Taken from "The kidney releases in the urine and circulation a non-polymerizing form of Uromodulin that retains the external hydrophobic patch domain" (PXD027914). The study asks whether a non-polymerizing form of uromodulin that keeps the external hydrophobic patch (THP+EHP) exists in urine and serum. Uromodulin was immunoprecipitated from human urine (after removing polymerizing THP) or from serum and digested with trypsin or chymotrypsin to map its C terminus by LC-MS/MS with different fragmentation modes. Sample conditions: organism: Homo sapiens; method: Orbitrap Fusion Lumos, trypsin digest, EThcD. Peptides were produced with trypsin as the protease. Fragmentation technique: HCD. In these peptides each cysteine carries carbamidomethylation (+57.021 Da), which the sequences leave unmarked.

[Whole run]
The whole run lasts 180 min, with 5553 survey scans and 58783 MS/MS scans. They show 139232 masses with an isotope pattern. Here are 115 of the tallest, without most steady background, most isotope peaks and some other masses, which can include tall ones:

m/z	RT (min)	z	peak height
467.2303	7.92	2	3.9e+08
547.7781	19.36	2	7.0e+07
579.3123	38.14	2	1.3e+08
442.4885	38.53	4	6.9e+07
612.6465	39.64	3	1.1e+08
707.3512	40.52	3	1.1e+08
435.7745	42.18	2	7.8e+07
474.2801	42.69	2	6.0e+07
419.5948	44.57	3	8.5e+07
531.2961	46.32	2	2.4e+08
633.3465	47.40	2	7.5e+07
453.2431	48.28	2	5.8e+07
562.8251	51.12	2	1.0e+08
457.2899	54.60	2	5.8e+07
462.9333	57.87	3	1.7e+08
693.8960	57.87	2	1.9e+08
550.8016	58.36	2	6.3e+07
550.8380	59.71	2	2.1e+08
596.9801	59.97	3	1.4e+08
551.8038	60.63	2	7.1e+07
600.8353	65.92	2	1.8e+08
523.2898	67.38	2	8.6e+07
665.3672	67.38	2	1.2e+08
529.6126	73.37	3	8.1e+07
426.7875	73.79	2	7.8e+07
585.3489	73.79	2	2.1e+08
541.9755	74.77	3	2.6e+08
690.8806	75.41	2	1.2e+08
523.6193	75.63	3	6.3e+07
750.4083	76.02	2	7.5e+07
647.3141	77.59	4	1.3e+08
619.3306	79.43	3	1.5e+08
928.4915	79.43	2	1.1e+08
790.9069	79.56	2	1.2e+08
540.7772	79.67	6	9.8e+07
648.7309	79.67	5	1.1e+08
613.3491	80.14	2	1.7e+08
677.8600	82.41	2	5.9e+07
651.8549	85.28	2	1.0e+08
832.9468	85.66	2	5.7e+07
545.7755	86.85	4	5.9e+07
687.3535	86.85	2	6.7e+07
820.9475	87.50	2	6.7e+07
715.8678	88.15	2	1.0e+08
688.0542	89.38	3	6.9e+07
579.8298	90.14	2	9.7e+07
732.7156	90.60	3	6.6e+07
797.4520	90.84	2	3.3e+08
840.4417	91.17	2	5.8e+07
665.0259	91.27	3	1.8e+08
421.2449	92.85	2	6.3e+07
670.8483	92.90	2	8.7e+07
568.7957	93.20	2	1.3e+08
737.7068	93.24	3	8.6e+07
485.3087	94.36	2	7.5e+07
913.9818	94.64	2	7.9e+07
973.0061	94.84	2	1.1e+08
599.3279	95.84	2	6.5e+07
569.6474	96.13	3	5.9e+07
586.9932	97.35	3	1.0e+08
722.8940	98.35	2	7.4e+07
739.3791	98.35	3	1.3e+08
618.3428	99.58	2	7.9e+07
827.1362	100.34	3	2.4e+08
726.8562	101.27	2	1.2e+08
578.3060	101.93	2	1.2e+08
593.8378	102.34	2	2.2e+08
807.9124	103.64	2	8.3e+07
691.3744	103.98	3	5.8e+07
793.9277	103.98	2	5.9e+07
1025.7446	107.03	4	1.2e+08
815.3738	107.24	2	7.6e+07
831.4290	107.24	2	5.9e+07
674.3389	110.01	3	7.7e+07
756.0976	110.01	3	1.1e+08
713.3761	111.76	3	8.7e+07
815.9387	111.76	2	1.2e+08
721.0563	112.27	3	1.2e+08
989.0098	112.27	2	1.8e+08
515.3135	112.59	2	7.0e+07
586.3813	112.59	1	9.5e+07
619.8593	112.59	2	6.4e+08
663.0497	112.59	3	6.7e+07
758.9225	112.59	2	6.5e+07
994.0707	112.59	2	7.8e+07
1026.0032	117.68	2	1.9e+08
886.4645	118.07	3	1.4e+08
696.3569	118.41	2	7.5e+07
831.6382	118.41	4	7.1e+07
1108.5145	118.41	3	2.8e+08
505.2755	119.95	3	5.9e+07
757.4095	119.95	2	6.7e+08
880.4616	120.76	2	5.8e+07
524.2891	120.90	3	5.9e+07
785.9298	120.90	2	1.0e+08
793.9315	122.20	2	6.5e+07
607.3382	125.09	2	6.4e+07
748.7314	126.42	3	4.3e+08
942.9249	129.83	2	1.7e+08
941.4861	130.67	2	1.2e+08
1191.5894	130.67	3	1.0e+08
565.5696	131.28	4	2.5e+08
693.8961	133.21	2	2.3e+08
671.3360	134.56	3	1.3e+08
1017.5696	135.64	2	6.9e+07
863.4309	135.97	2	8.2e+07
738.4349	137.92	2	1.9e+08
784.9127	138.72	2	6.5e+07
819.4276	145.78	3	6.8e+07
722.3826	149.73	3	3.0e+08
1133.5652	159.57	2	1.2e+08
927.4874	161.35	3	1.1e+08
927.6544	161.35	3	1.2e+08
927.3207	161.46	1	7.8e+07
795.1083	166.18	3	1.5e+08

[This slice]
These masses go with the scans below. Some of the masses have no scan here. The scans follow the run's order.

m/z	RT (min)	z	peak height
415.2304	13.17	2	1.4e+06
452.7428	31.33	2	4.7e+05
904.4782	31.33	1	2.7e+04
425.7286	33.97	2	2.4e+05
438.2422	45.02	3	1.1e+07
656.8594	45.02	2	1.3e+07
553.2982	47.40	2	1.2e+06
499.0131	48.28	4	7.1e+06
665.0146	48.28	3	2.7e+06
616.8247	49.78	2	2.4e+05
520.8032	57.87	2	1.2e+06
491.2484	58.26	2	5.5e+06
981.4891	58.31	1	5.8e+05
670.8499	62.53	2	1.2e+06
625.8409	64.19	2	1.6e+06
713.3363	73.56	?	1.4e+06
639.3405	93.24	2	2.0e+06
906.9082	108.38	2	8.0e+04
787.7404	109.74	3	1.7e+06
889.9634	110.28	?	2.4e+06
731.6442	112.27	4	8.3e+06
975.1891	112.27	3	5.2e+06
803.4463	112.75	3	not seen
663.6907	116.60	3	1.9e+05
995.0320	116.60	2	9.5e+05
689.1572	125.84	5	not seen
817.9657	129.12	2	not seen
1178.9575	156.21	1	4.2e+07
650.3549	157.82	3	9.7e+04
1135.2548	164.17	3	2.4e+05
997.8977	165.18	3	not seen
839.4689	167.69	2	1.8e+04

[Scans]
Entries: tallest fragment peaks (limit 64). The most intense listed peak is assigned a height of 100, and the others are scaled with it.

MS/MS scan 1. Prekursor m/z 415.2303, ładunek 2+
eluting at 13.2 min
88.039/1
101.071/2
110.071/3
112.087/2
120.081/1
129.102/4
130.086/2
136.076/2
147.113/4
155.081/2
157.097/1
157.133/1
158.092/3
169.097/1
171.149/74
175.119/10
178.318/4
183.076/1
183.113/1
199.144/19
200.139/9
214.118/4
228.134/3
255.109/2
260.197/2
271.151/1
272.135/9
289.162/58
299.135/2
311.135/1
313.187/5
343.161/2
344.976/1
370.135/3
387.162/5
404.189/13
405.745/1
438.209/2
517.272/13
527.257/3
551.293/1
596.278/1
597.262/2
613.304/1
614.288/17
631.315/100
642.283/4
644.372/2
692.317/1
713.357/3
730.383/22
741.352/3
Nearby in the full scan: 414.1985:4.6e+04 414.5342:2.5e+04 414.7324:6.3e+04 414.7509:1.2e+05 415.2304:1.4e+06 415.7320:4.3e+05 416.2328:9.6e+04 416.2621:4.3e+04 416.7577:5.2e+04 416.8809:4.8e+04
Leading candidate: VVNIDNR 99%
Marked peaks: 88.039 is immonium D, 112.087 is immonium R-NH3, 158.092 is y1-NH3, 171.149 is a2, 175.119 is y1, 199.144 is b2, 200.139 is internal-NI-CO, 214.118 is internal-VN, 228.134 is internal-NI, 271.151 is y2-H2O, 272.135 is y2-NH3, 289.162 is y2, 313.187 is b3, 343.161 is internal-NID, 387.162 is y3-NH3, 404.189 is y3, 517.272 is y4, 613.304 is y5-H2O, 614.288 is y5-NH3, 631.315 is y5, 713.357 is y6-NH3, 730.383 is y6

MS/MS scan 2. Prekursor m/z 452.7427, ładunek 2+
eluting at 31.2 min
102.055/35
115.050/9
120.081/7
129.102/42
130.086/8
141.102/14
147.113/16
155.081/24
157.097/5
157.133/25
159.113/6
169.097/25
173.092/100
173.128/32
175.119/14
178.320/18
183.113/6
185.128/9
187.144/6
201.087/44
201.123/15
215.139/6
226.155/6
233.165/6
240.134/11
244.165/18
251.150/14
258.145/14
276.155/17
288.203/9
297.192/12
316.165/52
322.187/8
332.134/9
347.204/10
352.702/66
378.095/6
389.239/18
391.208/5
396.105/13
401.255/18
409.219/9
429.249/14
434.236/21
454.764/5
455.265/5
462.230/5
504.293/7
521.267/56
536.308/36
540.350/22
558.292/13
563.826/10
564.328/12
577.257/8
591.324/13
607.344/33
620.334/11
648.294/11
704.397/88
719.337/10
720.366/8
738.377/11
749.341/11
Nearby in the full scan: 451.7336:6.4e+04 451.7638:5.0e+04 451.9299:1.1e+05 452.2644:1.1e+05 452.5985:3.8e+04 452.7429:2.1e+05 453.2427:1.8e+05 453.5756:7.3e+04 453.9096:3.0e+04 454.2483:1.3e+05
Leading candidate: AEPAFIEK 95%
Marked peaks: 102.055 is immonium E, 120.081 is immonium F, 129.102 is y1-H2O, 130.086 is y1-NH3, 147.113 is y1, 173.092 is a2, 201.087 is b2, 258.145 is y2-H2O, 276.155 is y2, 316.165 is internal-PAF, 352.702 is y6²⁺, 389.239 is y3, 429.249 is internal-PAFI, 536.308 is y4, 558.292 is internal-PAFIE, 607.344 is y5, 704.397 is y6
Looks chimeric with: IHASISEVSSATR, 3+, precursor 453.24. Ions: 175.119 is y1, 251.150 is b2, 322.187 is b3, 347.204 is y3, 409.219 is b4, 434.236 is y4, 521.267 is y5, 620.334 is y6, 738.377 is b7

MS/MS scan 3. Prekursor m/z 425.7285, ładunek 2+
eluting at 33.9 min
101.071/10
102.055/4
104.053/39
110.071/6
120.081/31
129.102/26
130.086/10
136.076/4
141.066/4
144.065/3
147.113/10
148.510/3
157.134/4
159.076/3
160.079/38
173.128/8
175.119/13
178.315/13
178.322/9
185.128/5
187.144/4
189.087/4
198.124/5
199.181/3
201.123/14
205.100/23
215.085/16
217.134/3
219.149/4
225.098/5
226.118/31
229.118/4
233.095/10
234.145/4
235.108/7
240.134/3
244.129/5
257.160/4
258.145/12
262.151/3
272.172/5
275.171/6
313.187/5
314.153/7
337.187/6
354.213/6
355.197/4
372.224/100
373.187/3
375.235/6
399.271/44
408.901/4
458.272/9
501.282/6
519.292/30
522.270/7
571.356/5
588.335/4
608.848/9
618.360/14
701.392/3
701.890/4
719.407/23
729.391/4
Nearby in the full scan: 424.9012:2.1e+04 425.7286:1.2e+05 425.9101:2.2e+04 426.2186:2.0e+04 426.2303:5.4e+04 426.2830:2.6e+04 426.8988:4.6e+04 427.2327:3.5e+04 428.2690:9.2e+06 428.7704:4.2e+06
Leading candidate: MTVFPQK 99%
Marked peaks: 101.071 is immonium Q, 104.053 is immonium M, 120.081 is immonium F, 129.102 is y1-H2O, 130.086 is y1-NH3, 147.113 is y1, 173.128 is internal-TV-CO, 198.124 is internal-PQ-CO, 201.123 is internal-TV, 205.100 is a2, 215.085 is b2-H2O, 226.118 is internal-PQ, 233.095 is b2, 257.160 is y2-H2O, 258.145 is y2-NH3, 275.171 is y2, 314.153 is b3-H2O, 354.213 is y3-H2O, 355.197 is y3-NH3, 372.224 is y3, 373.187 is internal-FPQ, 501.282 is y4-H2O, 519.292 is y4, 618.360 is y5, 701.392 is y6-H2O, 719.407 is y6

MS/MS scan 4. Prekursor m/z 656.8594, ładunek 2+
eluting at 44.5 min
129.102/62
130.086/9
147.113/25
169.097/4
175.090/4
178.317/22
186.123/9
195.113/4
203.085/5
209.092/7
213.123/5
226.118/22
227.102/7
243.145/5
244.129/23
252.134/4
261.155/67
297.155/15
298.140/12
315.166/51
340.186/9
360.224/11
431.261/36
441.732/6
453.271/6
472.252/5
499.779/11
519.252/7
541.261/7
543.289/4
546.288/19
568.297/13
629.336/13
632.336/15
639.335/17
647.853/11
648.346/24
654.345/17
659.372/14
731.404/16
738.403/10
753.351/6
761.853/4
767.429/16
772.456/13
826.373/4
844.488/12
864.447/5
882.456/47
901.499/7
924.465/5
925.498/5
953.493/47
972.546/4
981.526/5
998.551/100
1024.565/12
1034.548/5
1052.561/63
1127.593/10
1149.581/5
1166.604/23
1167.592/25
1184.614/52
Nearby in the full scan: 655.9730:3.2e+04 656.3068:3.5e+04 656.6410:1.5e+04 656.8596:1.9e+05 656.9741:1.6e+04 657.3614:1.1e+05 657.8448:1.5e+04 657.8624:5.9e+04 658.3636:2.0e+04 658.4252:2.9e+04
Leading candidate: KGEPELLDAVNK 99%
Marked peaks: 129.102 is y1-H2O, 130.086 is y1-NH3, 147.113 is y1, 169.097 is b2-NH3, 186.123 is b2, 209.092 is internal-EP-H2O, 227.102 is internal-EP, 243.145 is y2-H2O, 244.129 is y2-NH3, 261.155 is y2, 297.155 is b3-H2O, 298.140 is b3-NH3, 315.166 is b3, 340.186 is internal-PEL, 360.224 is y3, 431.261 is y4, 441.732 is b8²⁺, 453.271 is internal-PELL, 499.779 is y9²⁺, 541.261 is b5, 546.288 is y5, 568.297 is internal-PELLD, 639.335 is internal-PELLDA, 647.853 is parent-H2O²⁺, 648.346 is parent-NH3²⁺, 654.345 is b6, 659.372 is y6, 767.429 is b7, 772.456 is y7, 864.447 is b8-H2O, 882.456 is b8, 901.499 is y8, 925.498 is a9, 953.493 is b9, 981.526 is y9-NH3, 998.551 is y9, 1024.565 is a10, 1034.548 is b10-H2O, 1052.561 is b10, 1127.593 is y10, 1149.581 is b11-NH3, 1166.604 is b11, 1167.592 is y11-NH3, 1184.614 is y11
Looks chimeric with: AQHSSIENQQLVLENTR, 3+, precursor 656.34. Ions: 519.252 is y4, 632.336 is y5, 731.404 is y6, 753.351 is b7, 844.488 is y7, 972.546 is y8

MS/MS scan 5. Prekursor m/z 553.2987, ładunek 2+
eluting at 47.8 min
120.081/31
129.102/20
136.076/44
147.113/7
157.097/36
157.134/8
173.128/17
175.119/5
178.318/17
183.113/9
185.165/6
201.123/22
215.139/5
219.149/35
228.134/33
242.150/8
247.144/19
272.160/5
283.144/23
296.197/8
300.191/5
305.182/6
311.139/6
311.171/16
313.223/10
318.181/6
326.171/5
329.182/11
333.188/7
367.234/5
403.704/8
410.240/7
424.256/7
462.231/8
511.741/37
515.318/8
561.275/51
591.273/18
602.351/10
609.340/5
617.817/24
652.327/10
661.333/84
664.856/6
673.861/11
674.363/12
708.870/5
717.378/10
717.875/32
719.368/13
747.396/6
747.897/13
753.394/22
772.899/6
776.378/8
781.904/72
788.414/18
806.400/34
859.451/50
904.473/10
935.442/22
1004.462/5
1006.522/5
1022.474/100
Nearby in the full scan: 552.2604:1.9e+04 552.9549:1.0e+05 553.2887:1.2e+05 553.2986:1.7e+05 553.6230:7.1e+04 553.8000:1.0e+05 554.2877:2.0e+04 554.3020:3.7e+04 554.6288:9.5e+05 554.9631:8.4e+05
Leading candidate: VFAADSPISAK 99%
Marked peaks: 120.081 is immonium F, 129.102 is y1-H2O, 147.113 is y1, 201.123 is y2-NH3, 219.149 is a2, 247.144 is b2, 272.160 is internal-ISA, 305.182 is y3, 318.181 is b3, 515.318 is y5, 591.273 is b6, 602.351 is y6, 717.378 is y7, 788.414 is y8, 859.451 is y9, 1006.522 is y10

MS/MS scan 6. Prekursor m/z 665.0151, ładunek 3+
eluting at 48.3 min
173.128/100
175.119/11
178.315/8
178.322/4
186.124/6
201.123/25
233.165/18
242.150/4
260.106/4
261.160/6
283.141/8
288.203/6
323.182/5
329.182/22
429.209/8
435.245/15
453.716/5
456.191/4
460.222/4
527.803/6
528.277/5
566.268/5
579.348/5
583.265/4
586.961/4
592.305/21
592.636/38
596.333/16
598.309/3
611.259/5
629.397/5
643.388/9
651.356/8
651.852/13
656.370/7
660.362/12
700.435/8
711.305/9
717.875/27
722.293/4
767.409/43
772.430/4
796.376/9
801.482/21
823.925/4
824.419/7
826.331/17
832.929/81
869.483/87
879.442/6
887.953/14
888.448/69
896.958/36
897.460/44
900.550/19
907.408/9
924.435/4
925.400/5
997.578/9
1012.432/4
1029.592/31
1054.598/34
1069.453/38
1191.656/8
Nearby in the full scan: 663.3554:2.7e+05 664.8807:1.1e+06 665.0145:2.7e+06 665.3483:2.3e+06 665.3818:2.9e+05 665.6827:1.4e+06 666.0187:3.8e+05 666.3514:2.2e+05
Leading candidate: SLQMVDQHGKPENQLLR 99%
Marked peaks: 173.128 is a2, 175.119 is y1, 186.124 is internal-GK, 201.123 is b2, 242.150 is internal-LQ, 260.106 is internal-QM, 288.203 is y2, 323.182 is internal-HGK, 329.182 is b3, 435.245 is y7²⁺, 460.222 is b4, 527.803 is y9²⁺, 596.333 is y10²⁺, 598.309 is y15³⁺, 643.388 is y5, 651.356 is y11-H2O²⁺, 651.852 is y11-NH3²⁺, 660.362 is y11²⁺, 717.875 is y12²⁺, 767.409 is y13²⁺, 772.430 is y6, 823.925 is y14-H2O²⁺, 824.419 is y14-NH3²⁺, 832.929 is y14²⁺, 869.483 is y7, 887.953 is y15-H2O²⁺, 888.448 is y15-NH3²⁺, 896.958 is y15²⁺, 897.460 is y15²⁺ 13C, 997.578 is y8, 1054.598 is y9, 1191.656 is y10

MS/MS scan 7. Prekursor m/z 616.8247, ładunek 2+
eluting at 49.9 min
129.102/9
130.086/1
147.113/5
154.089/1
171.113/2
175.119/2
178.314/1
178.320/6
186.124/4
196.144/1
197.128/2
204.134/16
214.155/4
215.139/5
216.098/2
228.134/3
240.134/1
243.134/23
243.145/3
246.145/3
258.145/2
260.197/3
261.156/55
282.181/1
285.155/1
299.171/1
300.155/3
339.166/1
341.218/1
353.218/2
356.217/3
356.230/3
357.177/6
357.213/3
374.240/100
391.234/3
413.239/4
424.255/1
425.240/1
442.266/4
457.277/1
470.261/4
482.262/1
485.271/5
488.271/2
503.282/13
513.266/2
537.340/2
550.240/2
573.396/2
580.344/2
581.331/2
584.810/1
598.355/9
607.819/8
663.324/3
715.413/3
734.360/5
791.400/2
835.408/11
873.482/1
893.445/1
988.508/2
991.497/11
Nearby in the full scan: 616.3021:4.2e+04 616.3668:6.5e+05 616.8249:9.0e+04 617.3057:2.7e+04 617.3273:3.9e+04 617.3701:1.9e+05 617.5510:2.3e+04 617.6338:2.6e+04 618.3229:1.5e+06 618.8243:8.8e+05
Leading candidate: QLGVTALCTNR 90%
Marked peaks: 175.119 is y1, 214.155 is a2, 299.171 is b3, 482.262 is b5-NH3, 550.240 is y4, 607.819 is parent-H2O²⁺, 663.324 is y5, 734.360 is y6, 835.408 is y7, 991.497 is y9

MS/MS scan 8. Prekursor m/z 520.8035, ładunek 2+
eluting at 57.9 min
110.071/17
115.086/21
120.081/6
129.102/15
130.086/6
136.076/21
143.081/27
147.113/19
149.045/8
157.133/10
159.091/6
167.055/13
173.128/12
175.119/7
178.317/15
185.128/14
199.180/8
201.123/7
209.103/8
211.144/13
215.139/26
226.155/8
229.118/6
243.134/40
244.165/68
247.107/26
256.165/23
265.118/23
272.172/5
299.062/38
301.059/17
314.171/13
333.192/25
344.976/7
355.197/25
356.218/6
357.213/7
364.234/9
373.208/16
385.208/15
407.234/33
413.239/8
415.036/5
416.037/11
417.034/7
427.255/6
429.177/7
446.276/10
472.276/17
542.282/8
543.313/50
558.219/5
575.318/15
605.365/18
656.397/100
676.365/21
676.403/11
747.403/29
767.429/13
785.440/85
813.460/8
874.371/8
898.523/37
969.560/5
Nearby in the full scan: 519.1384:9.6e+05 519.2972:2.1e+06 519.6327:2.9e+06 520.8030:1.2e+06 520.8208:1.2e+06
Leading candidate: AALELAVEPK 99%
Marked peaks: 115.086 is a2, 129.102 is y1-H2O, 130.086 is y1-NH3, 143.081 is b2, 147.113 is y1, 157.133 is internal-AL-CO, 185.128 is internal-AL, 201.123 is internal-VE-CO, 215.139 is internal-LE-CO, 226.155 is y2-H2O, 229.118 is internal-VE, 243.134 is internal-LE, 244.165 is y2, 256.165 is b3, 314.171 is internal-ALE, 355.197 is y3-H2O, 356.218 is internal-LEL, 357.213 is a4, 373.208 is y3, 385.208 is b4, 413.239 is internal-ELAV, 427.255 is internal-ALEL, 472.276 is y4, 543.313 is y5, 656.397 is y6, 767.429 is y7-H2O, 785.440 is y7, 898.523 is y8, 969.560 is y9

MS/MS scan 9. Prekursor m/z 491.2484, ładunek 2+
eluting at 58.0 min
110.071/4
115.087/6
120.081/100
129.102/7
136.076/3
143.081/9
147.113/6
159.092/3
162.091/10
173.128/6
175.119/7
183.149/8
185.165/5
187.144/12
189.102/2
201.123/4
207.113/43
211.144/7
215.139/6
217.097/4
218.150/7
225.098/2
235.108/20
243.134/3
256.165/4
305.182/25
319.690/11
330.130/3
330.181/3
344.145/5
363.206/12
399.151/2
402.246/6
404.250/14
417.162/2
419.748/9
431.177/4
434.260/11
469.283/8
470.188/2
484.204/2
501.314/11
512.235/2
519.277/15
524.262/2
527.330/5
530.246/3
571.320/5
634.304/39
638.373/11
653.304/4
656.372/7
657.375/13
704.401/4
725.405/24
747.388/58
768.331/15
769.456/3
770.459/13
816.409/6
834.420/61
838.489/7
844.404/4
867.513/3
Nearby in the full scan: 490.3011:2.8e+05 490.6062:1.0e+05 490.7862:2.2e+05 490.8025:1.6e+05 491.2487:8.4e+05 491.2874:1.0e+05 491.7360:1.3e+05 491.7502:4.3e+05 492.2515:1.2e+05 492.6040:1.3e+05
Leading candidate: FSLDDVSAK 99%
Marked peaks: 120.081 is immonium F, 129.102 is y1-H2O, 147.113 is y1, 201.123 is y2-NH3, 207.113 is a2, 217.097 is b2-H2O, 218.150 is y2, 235.108 is b2, 305.182 is y3, 330.130 is internal-DDV, 330.181 is b3-H2O, 344.145 is internal-LDD, 404.250 is y4, 417.162 is internal-DDVS, 431.177 is internal-SLDD, 519.277 is y5, 634.304 is y6, 747.388 is y7, 816.409 is y8-H2O, 834.420 is y8

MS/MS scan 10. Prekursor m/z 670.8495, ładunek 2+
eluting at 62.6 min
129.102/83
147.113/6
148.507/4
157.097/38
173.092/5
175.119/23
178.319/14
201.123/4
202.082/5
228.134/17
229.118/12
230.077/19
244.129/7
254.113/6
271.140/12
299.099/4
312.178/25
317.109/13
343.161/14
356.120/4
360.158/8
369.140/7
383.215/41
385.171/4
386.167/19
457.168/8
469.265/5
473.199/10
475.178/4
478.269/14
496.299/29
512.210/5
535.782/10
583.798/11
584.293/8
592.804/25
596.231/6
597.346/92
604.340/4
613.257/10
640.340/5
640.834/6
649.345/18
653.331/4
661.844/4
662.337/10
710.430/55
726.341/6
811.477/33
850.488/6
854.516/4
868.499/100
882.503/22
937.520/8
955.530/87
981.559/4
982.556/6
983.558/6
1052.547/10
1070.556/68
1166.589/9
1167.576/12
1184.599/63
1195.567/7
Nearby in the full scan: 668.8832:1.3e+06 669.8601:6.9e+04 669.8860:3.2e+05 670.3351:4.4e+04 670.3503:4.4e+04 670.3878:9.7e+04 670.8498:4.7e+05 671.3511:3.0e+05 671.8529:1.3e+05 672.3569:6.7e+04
Leading candidate: (+43.01)-INDSGTITLAHR 75%
Marked peaks: 129.102 is a1, 157.097 is b1, 175.119 is y1, 202.082 is internal-ND-CO, 230.077 is internal-ND, 254.113 is b2-NH3, 271.140 is b2, 299.099 is internal-NDS-H2O, 312.178 is y2, 317.109 is internal-NDS, 369.140 is b3-NH3, 383.215 is y3, 386.167 is b3, 469.265 is y9-H2O²⁺, 473.199 is b4, 478.269 is y9²⁺, 496.299 is y4, 512.210 is b5-H2O, 535.782 is y10²⁺, 583.798 is b11²⁺, 584.293 is y11-NH3²⁺, 592.804 is y11²⁺, 597.346 is y5, 613.257 is b6-H2O, 661.844 is parent-H2O²⁺, 662.337 is parent-NH3²⁺, 710.430 is y6, 726.341 is b7-H2O, 811.477 is y7, 850.488 is y8-H2O, 868.499 is y8, 937.520 is y9-H2O, 955.530 is y9, 1052.547 is y10-H2O, 1070.556 is y10, 1166.589 is b11, 1167.576 is y11-NH3, 1184.599 is y11

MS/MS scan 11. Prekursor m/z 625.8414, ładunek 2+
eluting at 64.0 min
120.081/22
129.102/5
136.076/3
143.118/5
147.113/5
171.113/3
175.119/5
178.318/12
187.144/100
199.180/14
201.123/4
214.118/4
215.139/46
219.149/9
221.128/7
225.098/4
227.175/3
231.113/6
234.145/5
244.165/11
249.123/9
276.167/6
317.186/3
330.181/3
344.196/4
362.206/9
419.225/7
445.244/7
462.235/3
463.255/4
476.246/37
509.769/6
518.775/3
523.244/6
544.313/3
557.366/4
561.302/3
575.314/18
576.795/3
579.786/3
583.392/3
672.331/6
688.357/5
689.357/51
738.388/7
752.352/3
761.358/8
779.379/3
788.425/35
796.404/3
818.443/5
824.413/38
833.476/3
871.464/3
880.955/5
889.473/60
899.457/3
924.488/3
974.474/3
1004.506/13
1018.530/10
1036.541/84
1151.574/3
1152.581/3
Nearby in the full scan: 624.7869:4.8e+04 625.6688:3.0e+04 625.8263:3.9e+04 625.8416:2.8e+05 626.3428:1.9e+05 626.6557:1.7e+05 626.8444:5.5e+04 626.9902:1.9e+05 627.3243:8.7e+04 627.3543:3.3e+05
Leading candidate: TLFTVNVGGQSK 99%
Marked peaks: 120.081 is immonium F, 129.102 is y1-H2O, 147.113 is y1, 187.144 is a2, 201.123 is internal-TV, 214.118 is internal-VN, 215.139 is b2, 221.128 is internal-FT-CO, 231.113 is internal-FT-H2O, 234.145 is y2, 249.123 is internal-FT, 344.196 is b3-H2O, 362.206 is b3, 419.225 is y4, 445.244 is y9²⁺, 462.235 is internal-FTVN, 463.255 is b4, 476.246 is y5, 509.769 is y10-H2O²⁺, 518.775 is y10²⁺, 544.313 is b5-H2O, 575.314 is y6, 672.331 is y7-NH3, 689.357 is y7, 788.425 is y8, 871.464 is b9-H2O, 889.473 is b9, 1018.530 is y10-H2O, 1036.541 is y10

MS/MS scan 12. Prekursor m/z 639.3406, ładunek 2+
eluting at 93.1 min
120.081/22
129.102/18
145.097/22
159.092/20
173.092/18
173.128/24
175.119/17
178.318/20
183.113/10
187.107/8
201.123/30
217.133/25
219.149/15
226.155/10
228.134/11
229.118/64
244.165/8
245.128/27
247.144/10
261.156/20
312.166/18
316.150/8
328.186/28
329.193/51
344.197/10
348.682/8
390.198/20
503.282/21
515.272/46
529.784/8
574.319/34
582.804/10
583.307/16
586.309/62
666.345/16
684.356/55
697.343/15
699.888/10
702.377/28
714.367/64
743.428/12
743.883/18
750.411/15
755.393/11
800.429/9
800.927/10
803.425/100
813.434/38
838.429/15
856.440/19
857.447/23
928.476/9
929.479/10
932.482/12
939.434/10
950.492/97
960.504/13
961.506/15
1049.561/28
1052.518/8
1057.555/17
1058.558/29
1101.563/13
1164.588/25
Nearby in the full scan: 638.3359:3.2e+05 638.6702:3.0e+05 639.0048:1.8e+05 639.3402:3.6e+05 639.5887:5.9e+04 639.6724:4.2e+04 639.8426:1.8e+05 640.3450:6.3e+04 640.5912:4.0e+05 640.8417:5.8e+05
Leading candidate: LDVFTQALEGGK 99%
Marked peaks: 120.081 is immonium F, 129.102 is y1-H2O, 187.107 is y2-NH3, 201.123 is a2, 219.149 is internal-VF-CO, 229.118 is b2, 247.144 is internal-VF, 261.156 is y3, 328.186 is b3, 390.198 is y4, 503.282 is y5, 574.319 is y6, 582.804 is y11²⁺, 702.377 is y7, 803.425 is y8, 932.482 is y9-H2O, 950.492 is y9, 1049.561 is y10, 1164.588 is y11
Looks chimeric with: TAPKEDLTPFVQAWPGR, 3+, precursor 638.34. Ions: 173.092 is b2, 175.119 is y1, 329.193 is y3, 515.272 is y4, 586.309 is y5, 714.367 is y6, 755.393 is b7, 813.434 is y7, 856.440 is b8, 960.504 is y8, 1057.555 is y9

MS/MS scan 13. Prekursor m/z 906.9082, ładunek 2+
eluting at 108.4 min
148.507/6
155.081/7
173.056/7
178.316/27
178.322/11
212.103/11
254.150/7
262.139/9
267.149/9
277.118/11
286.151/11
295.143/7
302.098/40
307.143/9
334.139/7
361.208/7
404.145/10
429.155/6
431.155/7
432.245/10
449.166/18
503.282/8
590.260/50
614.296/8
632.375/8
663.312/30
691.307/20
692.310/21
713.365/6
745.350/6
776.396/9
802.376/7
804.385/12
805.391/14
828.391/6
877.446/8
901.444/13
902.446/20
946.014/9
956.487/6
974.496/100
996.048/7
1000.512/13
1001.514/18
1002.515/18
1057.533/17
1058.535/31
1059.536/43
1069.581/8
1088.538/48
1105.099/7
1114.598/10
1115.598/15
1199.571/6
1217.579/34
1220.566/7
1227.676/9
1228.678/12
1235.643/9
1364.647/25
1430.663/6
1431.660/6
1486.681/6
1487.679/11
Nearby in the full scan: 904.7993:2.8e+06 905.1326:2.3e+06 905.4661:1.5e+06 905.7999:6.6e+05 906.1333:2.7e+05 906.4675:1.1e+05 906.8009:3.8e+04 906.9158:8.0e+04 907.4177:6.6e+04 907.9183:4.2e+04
Leading candidate: DGEFFENPTICAAVDK 75%; else DGEFFENPTLCAAVDK 25%
Leucine and isoleucine cannot be told apart here.
Marked peaks, assuming the first: 173.056 is b2, 262.139 is y2, 302.098 is b3, 334.139 is internal-GEF, 361.208 is y3, 431.155 is b4-H2O, 432.245 is y4, 449.166 is b4, 503.282 is y5, 614.296 is internal-PTICAA, 663.312 is y6, 776.396 is y7, 877.446 is y8, 956.487 is y9-H2O, 974.496 is y9, 1088.538 is y10, 1199.571 is y11-H2O, 1217.579 is y11, 1364.647 is y12

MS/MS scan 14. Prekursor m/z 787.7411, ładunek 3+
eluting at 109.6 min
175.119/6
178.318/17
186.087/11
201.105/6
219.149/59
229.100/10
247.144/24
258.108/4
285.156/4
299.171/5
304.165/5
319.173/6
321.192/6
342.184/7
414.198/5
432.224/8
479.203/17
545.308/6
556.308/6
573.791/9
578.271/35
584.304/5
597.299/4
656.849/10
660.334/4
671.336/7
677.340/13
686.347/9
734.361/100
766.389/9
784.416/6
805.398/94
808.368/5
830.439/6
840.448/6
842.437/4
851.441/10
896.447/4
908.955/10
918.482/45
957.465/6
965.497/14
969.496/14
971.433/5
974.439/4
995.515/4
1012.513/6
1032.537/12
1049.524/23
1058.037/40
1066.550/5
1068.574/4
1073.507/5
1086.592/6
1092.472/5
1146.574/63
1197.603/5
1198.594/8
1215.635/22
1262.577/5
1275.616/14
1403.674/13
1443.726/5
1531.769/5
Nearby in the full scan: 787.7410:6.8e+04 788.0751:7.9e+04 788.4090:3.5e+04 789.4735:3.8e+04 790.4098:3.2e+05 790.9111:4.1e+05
Leading candidate: FVGQLDGLKQEPMLAGVVCGSR 75%; else FVGQLDGLKQEPMIAGVVCGSR 25%
Leucine and isoleucine cannot be told apart here.
Marked peaks, assuming the first: 175.119 is y1, 186.087 is internal-GQ, 201.105 is internal-PM-CO, 219.149 is a2, 229.100 is internal-PM, 247.144 is b2, 258.108 is internal-QE, 285.156 is internal-VGQ, 299.171 is internal-GQL, 304.165 is b3, 319.173 is y3, 342.184 is internal-PML, 414.198 is internal-GQLD, 432.224 is b4, 479.203 is y4, 545.308 is b5, 573.791 is y11²⁺, 578.271 is y5, 656.849 is b12²⁺, 660.334 is b6, 677.340 is y6, 734.361 is y7, 766.389 is y14²⁺, 805.398 is y8, 830.439 is b8, 842.437 is y16-H2O²⁺, 851.441 is y16²⁺, 908.955 is y17²⁺, 918.482 is y9, 965.497 is y18²⁺, 1049.524 is y10, 1058.037 is y20²⁺, 1068.574 is b10-H2O, 1086.592 is b10, 1146.574 is y11, 1215.635 is b11, 1275.616 is y12, 1403.674 is y13, 1443.726 is b13, 1531.769 is y14

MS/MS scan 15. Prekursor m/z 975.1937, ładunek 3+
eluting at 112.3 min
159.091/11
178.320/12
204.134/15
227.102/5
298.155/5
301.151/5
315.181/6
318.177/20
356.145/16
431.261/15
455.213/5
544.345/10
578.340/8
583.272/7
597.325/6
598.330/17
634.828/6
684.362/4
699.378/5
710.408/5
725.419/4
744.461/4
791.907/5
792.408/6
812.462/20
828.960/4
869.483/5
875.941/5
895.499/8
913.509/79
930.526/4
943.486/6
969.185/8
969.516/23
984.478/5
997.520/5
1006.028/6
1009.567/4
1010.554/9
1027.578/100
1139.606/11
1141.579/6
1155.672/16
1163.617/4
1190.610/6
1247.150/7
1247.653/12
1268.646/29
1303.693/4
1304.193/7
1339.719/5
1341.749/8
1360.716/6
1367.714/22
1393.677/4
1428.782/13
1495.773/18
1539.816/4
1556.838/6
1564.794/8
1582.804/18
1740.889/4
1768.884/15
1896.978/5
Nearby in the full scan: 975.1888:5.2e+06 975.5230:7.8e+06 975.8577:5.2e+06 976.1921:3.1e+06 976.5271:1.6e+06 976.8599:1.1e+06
Leading candidate: RVNLDTLTPEEVQSWKPGETVLLNGK 99%
Marked peaks: 159.091 is immonium W, 204.134 is y2, 227.102 is internal-PE, 301.151 is y3-NH3, 315.181 is internal-WK, 318.177 is y3, 356.145 is internal-PEE, 431.261 is y4, 455.213 is internal-PEEV, 544.345 is y5, 578.340 is y11²⁺, 583.272 is internal-PEEVQ, 597.325 is internal-PGETVL, 598.330 is b5, 634.828 is b11²⁺, 684.362 is b12²⁺, 699.378 is b6, 744.461 is y7, 791.907 is b14²⁺, 792.408 is b14²⁺ 13C, 812.462 is b7, 875.941 is b15-H2O²⁺, 895.499 is b8-H2O, 913.509 is b8, 930.526 is y9, 969.185 is parent-H2O³⁺, 969.516 is parent-NH3³⁺, 997.520 is b17²⁺, 1006.028 is y18²⁺, 1009.567 is y10-H2O, 1010.554 is b9, 1027.578 is y10, 1139.606 is b10, 1155.672 is y11, 1163.617 is y21²⁺, 1190.610 is b21²⁺, 1247.150 is b22²⁺, 1247.653 is b22²⁺ 13C, 1268.646 is b11, 1303.693 is b23²⁺, 1304.193 is b23²⁺ 13C, 1339.719 is a12, 1341.749 is y12, 1360.716 is b24²⁺, 1367.714 is b12, 1428.782 is y13, 1495.773 is b13, 1539.816 is y14-NH3, 1556.838 is y14, 1564.794 is b14-H2O, 1582.804 is b14, 1740.889 is a15, 1768.884 is b15, 1896.978 is b16

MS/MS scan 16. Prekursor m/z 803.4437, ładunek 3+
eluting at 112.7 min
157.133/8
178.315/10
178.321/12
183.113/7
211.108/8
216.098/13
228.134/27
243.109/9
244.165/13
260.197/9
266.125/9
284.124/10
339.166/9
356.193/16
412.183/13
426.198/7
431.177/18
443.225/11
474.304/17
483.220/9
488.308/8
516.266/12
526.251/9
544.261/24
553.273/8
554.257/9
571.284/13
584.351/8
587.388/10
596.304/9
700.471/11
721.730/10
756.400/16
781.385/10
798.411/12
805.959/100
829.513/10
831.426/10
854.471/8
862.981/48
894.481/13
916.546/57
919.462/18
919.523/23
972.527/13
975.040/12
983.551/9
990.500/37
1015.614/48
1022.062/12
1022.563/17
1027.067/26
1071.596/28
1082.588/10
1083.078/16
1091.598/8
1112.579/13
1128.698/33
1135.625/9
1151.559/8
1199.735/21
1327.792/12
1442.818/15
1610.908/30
Leading candidate: LNQSQLNPADQALVSELLAQKK 99%
Marked peaks: 211.108 is b2-NH3, 216.098 is internal-QS, 228.134 is b2, 243.109 is internal-NQ, 284.124 is internal-PAD, 339.166 is b3-NH3, 356.193 is b3, 412.183 is internal-PADQ, 426.198 is b4-NH3, 443.225 is b4, 474.304 is y4, 483.220 is internal-PADQA, 553.273 is b5-H2O, 554.257 is b5-NH3, 571.284 is b5, 587.388 is y5, 596.304 is internal-PADQAL, 700.471 is y6, 781.385 is b7-NH3, 798.411 is b7, 805.959 is y15²⁺, 829.513 is y7, 854.471 is y16-NH3²⁺, 862.981 is y16²⁺, 916.546 is y8, 919.523 is y17²⁺, 975.040 is y18-NH3²⁺, 983.551 is y18²⁺, 1015.614 is y9, 1027.067 is y19²⁺, 1082.588 is y20-NH3²⁺, 1128.698 is y10, 1199.735 is y11, 1327.792 is y12, 1442.818 is y13, 1610.908 is y15
Looks chimeric with: HIAQVTQHVTLFSDTVTNNIAYGDLAGAPR, 4+, precursor 803.17. Ions: 584.351 is y6, 756.400 is y8, 919.462 is y9, 990.500 is y10

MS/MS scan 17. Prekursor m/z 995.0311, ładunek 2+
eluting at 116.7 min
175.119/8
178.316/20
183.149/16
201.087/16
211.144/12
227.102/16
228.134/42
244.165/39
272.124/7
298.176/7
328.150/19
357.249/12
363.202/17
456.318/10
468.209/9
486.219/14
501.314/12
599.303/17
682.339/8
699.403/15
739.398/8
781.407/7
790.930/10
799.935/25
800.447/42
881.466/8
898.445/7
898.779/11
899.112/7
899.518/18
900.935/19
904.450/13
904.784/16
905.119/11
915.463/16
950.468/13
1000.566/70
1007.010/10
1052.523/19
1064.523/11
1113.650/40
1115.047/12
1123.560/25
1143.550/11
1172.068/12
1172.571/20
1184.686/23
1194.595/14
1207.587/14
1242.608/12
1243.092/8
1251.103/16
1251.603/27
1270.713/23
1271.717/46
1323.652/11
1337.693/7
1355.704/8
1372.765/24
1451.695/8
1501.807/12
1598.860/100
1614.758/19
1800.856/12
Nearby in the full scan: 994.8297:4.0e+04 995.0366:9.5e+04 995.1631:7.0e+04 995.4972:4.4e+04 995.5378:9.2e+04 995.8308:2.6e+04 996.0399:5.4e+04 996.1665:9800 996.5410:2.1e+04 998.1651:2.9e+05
Leading candidate: GGLYPETSAITVTGADVLPK 99%
Marked peaks: 183.149 is internal-LP-CO, 211.144 is internal-LP, 227.102 is internal-PE, 228.134 is b3, 244.165 is y2, 328.150 is internal-PET, 357.249 is y3, 456.318 is y4, 486.219 is internal-PETSA, 599.303 is internal-PETSAI, 699.403 is y7, 790.930 is y16-H2O²⁺, 799.935 is y16²⁺, 800.447 is y8, 881.466 is y17²⁺, 899.518 is y9, 1000.566 is y10, 1113.650 is y11, 1184.686 is y12, 1271.717 is y13, 1372.765 is y14, 1501.807 is y15, 1598.860 is y16

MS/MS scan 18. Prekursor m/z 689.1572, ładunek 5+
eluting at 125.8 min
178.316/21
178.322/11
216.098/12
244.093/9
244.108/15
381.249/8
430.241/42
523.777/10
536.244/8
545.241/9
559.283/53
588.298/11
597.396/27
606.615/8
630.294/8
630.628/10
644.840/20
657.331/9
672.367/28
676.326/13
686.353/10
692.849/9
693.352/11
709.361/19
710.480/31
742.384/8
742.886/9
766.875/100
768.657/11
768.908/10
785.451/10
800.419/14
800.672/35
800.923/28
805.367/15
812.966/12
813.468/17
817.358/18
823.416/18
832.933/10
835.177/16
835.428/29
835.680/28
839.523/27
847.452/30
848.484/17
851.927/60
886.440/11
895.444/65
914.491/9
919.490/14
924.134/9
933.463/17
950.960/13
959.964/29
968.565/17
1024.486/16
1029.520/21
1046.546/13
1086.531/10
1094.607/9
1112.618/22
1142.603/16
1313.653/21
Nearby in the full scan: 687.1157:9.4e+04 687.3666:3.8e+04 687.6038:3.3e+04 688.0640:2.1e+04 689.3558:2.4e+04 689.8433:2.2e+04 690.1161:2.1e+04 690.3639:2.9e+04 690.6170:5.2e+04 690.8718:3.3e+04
Leading candidate: NEQDAGRDTAHFGPHLAALGLKLDELLEGPTR 90%
Marked peaks: 216.098 is a2, 244.093 is b2, 430.241 is y4, 545.241 is b15³⁺, 559.283 is y5, 606.615 is b17³⁺, 630.294 is b18³⁺, 630.628 is b18³⁺ 13C, 672.367 is y6, 785.451 is y7, 812.966 is y15²⁺, 813.468 is y15²⁺ 13C, 817.358 is b15²⁺, 848.484 is y16²⁺, 886.440 is b25³⁺, 914.491 is y8, 924.134 is b26³⁺, 1029.520 is y9, 1086.531 is b21²⁺, 1142.603 is y10

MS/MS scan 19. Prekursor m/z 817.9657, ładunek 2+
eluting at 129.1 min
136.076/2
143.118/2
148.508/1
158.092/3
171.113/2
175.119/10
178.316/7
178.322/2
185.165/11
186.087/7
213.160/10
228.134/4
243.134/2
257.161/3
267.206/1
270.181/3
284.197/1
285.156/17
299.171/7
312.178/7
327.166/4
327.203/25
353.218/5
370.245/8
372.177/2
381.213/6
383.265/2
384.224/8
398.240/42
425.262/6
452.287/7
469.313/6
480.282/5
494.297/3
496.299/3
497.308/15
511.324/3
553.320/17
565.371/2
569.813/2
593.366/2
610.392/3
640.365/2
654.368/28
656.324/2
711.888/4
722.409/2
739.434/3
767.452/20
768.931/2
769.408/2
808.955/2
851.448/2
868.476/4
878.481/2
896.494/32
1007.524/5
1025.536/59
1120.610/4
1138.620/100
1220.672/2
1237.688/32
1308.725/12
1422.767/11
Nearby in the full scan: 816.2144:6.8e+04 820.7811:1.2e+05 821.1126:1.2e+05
Leading candidate: VLNAVLEEITGALHR 99%
Marked peaks: 143.118 is internal-AV-CO, 158.092 is y1-NH3, 171.113 is internal-AV, 175.119 is y1, 185.165 is a2, 186.087 is internal-NA, 213.160 is b2, 228.134 is internal-LN, 243.134 is internal-LE, 284.197 is internal-AVL, 285.156 is internal-NAV, 299.171 is internal-LNA, 312.178 is y2, 327.203 is b3, 370.245 is a4, 372.177 is internal-LEE, 381.213 is b4-NH3, 398.240 is b4, 425.262 is y3, 469.313 is a5, 480.282 is b5-NH3, 496.299 is y4, 497.308 is b5, 553.320 is y5, 569.813 is y10²⁺, 593.366 is b6-NH3, 610.392 is b6, 654.368 is y6, 711.888 is y13²⁺, 722.409 is b7-NH3, 739.434 is b7, 767.452 is y7, 808.955 is parent-H2O²⁺, 851.448 is b8-NH3, 868.476 is b8, 878.481 is y8-H2O, 896.494 is y8, 1007.524 is y9-H2O, 1025.536 is y9, 1120.610 is y10-H2O, 1138.620 is y10, 1220.672 is y11-NH3, 1237.688 is y11, 1308.725 is y12, 1422.767 is y13

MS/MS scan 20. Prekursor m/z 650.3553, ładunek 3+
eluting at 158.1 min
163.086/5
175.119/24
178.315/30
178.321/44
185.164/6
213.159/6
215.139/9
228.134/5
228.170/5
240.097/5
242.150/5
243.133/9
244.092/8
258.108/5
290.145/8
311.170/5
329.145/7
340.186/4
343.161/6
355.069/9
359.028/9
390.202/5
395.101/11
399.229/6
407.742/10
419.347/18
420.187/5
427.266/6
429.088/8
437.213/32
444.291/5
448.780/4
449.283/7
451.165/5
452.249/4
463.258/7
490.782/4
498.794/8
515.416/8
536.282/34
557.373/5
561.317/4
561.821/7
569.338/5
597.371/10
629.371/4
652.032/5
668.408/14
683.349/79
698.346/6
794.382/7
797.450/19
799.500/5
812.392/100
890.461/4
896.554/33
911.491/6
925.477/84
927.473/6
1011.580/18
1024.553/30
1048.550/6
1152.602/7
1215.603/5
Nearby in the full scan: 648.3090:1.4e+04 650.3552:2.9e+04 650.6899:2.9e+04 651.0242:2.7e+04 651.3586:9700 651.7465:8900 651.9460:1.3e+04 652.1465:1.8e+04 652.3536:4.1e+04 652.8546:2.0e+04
Leading candidate: VKQAGLAEQVLEFVFDR 99%
Marked peaks: 175.119 is y1, 185.164 is internal-VL-CO, 213.159 is internal-VL, 215.139 is internal-LE-CO, 228.134 is internal-QV, 228.170 is b2, 240.097 is internal-EQ-H2O, 242.150 is internal-AGL, 243.133 is internal-LE, 258.108 is internal-EQ, 290.145 is y2, 329.145 is internal-AEQ, 390.202 is internal-LEF, 399.229 is b8²⁺, 420.187 is y3-NH3, 427.266 is b4, 437.213 is y3, 463.258 is b9²⁺, 536.282 is y4, 569.338 is b11²⁺, 597.371 is b6, 668.408 is b7, 683.349 is y5, 794.382 is y6-H2O, 797.450 is b8, 812.392 is y6, 925.477 is y7, 1024.553 is y8, 1152.602 is y9

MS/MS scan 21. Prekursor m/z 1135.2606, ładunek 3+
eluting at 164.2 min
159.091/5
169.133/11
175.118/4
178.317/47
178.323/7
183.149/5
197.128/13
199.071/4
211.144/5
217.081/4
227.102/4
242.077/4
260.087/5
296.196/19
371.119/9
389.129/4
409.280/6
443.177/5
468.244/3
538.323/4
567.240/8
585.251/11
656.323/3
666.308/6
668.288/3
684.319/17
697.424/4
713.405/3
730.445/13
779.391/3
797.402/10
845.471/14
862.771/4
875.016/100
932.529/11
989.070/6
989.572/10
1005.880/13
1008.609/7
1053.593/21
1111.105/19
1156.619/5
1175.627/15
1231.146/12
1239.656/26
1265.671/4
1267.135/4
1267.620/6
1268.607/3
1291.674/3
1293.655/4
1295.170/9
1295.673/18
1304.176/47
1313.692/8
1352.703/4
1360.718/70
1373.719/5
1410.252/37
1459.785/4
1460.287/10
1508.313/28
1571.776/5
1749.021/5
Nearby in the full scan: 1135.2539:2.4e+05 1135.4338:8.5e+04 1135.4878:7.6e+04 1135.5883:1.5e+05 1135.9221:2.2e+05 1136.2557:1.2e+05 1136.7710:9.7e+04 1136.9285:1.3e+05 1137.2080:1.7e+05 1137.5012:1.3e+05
Leading candidate: GDSEPVVIEQEDEIDPILLRPVDDLELTVR 99%
Marked peaks: 169.133 is internal-PV-CO, 175.118 is y1, 183.149 is internal-PI-CO, 197.128 is internal-PV, 199.071 is internal-SE-H2O, 211.144 is internal-PI, 217.081 is internal-SE, 227.102 is internal-EP, 242.077 is b3-H2O, 260.087 is b3, 296.196 is internal-PVV, 371.119 is b4-H2O, 389.129 is b4, 409.280 is internal-PVVI, 538.323 is internal-PVVIE, 567.240 is b6-H2O, 585.251 is b6, 656.323 is a7, 666.308 is b7-H2O, 684.319 is b7, 713.405 is y12²⁺, 730.445 is y6, 779.391 is b8-H2O, 797.402 is b8, 845.471 is y7, 875.016 is y15²⁺, 932.529 is y16²⁺, 989.070 is y17²⁺, 989.572 is y17²⁺ 13C, 1053.593 is y18²⁺, 1111.105 is y19²⁺, 1156.619 is y10, 1175.627 is y20²⁺, 1231.146 is y21-NH3²⁺, 1239.656 is y21²⁺, 1295.170 is y22-H2O²⁺, 1295.673 is y22-H2O²⁺ 13C, 1304.176 is y22²⁺, 1360.718 is y23²⁺, 1410.252 is y24²⁺, 1459.785 is y25²⁺, 1460.287 is y25²⁺ 13C, 1508.313 is y26²⁺, 1749.021 is y15

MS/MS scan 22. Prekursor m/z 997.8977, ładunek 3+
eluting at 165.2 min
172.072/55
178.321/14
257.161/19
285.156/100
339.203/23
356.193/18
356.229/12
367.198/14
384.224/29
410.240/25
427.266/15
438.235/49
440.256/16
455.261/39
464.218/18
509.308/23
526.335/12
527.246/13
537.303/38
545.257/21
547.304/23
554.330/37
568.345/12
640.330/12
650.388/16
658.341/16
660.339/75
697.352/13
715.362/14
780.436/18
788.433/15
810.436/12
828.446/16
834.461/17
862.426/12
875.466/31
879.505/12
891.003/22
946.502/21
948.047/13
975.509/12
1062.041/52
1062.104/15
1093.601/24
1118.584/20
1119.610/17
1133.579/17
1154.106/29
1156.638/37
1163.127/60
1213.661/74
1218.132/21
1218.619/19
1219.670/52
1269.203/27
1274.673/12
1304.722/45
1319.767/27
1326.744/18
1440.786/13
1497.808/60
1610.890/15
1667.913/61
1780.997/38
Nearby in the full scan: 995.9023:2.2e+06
Leading candidate: GNLVAVISDGTAILGLGNLGPLASKPVMEGK 90%
Marked peaks: 172.072 is b2, 257.161 is a3, 285.156 is b3, 339.203 is internal-GPLA, 356.229 is a4, 367.198 is b4-NH3, 384.224 is b4, 427.266 is a5, 438.235 is y8²⁺, 455.261 is b5, 464.218 is y4, 526.335 is a6, 537.303 is b6-NH3, 554.330 is b6, 650.388 is b7-NH3, 660.339 is y6, 788.433 is y7, 834.461 is y17²⁺, 875.466 is y8, 891.003 is y18²⁺, 946.502 is y9, 1062.104 is y22²⁺, 1119.610 is y23²⁺, 1156.638 is y11, 1163.127 is y24²⁺, 1213.661 is y12, 1219.670 is y25²⁺, 1269.203 is y26²⁺, 1304.722 is y27²⁺, 1326.744 is y13, 1440.786 is y14, 1497.808 is y15, 1610.890 is y16, 1667.913 is y17, 1780.997 is y18

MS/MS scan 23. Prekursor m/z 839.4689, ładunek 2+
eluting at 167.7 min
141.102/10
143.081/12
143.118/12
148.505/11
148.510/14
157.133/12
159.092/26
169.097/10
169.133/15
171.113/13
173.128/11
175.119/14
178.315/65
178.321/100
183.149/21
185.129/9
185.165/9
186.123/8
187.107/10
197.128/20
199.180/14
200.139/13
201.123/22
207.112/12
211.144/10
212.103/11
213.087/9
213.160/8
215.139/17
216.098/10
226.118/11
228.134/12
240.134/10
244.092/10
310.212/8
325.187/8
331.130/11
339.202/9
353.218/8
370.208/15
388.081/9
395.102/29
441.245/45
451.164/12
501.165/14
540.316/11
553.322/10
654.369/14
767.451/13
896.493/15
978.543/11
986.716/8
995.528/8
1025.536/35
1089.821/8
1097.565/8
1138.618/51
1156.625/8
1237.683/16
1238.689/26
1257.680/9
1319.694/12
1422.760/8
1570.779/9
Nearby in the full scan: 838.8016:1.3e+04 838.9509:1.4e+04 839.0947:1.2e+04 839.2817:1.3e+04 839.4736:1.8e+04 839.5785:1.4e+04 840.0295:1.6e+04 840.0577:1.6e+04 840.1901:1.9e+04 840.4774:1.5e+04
Compared with scan 19, the neutral mass is about 43.01 Da heavier. Shared peaks include scan 19's y5, y6, y7, y8, y9, y10, y11 and y13. Shifted by that mass: scan 19's b3 to 370.208, b4 to 441.245, b5 to 540.316.
Leading candidate: (+43.01)-VLNAVLEEITGALHR 85%
Marked peaks: 143.081 is b1, 175.119 is y1, 370.208 is b3, 441.245 is b4, 540.316 is b5, 553.322 is y5, 654.369 is y6, 767.451 is y7, 896.493 is y8, 1025.536 is y9, 1138.618 is y10, 1237.683 is y11, 1422.760 is y13

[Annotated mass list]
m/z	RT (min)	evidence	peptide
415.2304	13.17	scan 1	VVNIDNR
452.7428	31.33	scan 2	AEPAFIEK
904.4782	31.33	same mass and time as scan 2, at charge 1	AEPAFIEK
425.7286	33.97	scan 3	MTVFPQK
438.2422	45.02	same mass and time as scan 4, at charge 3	KGEPELLDAVNK
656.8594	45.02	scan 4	KGEPELLDAVNK
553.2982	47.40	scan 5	VFAADSPISAK
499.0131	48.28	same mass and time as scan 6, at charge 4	SLQMVDQHGKPENQLLR
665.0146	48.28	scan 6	SLQMVDQHGKPENQLLR
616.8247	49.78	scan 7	QLGVTALCTNR
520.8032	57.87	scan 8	AALELAVEPK
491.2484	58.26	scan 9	FSLDDVSAK
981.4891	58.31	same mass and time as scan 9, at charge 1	FSLDDVSAK
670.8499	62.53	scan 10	(+43.01)-INDSGTITLAHR (uncertain)
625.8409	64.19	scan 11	TLFTVNVGGQSK
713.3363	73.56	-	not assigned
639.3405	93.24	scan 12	LDVFTQALEGGK
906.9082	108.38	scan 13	DGEFFENPTICAAVDK (I or L uncertain)
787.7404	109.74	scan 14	FVGQLDGLKQEPMLAGVVCGSR (I or L uncertain)
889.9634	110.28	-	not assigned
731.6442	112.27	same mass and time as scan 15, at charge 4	RVNLDTLTPEEVQSWKPGETVLLNGK
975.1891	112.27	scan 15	RVNLDTLTPEEVQSWKPGETVLLNGK
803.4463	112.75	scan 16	LNQSQLNPADQALVSELLAQKK
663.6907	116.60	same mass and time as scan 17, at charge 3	GGLYPETSAITVTGADVLPK
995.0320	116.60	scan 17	GGLYPETSAITVTGADVLPK
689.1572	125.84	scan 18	NEQDAGRDTAHFGPHLAALGLKLDELLEGPTR
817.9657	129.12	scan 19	VLNAVLEEITGALHR
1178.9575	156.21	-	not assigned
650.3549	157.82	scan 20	VKQAGLAEQVLEFVFDR
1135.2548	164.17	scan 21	GDSEPVVIEQEDEIDPILLRPVDDLELTVR
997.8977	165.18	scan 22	GNLVAVISDGTAILGLGNLGPLASKPVMEGK
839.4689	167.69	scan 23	(+43.01)-VLNAVLEEITGALHR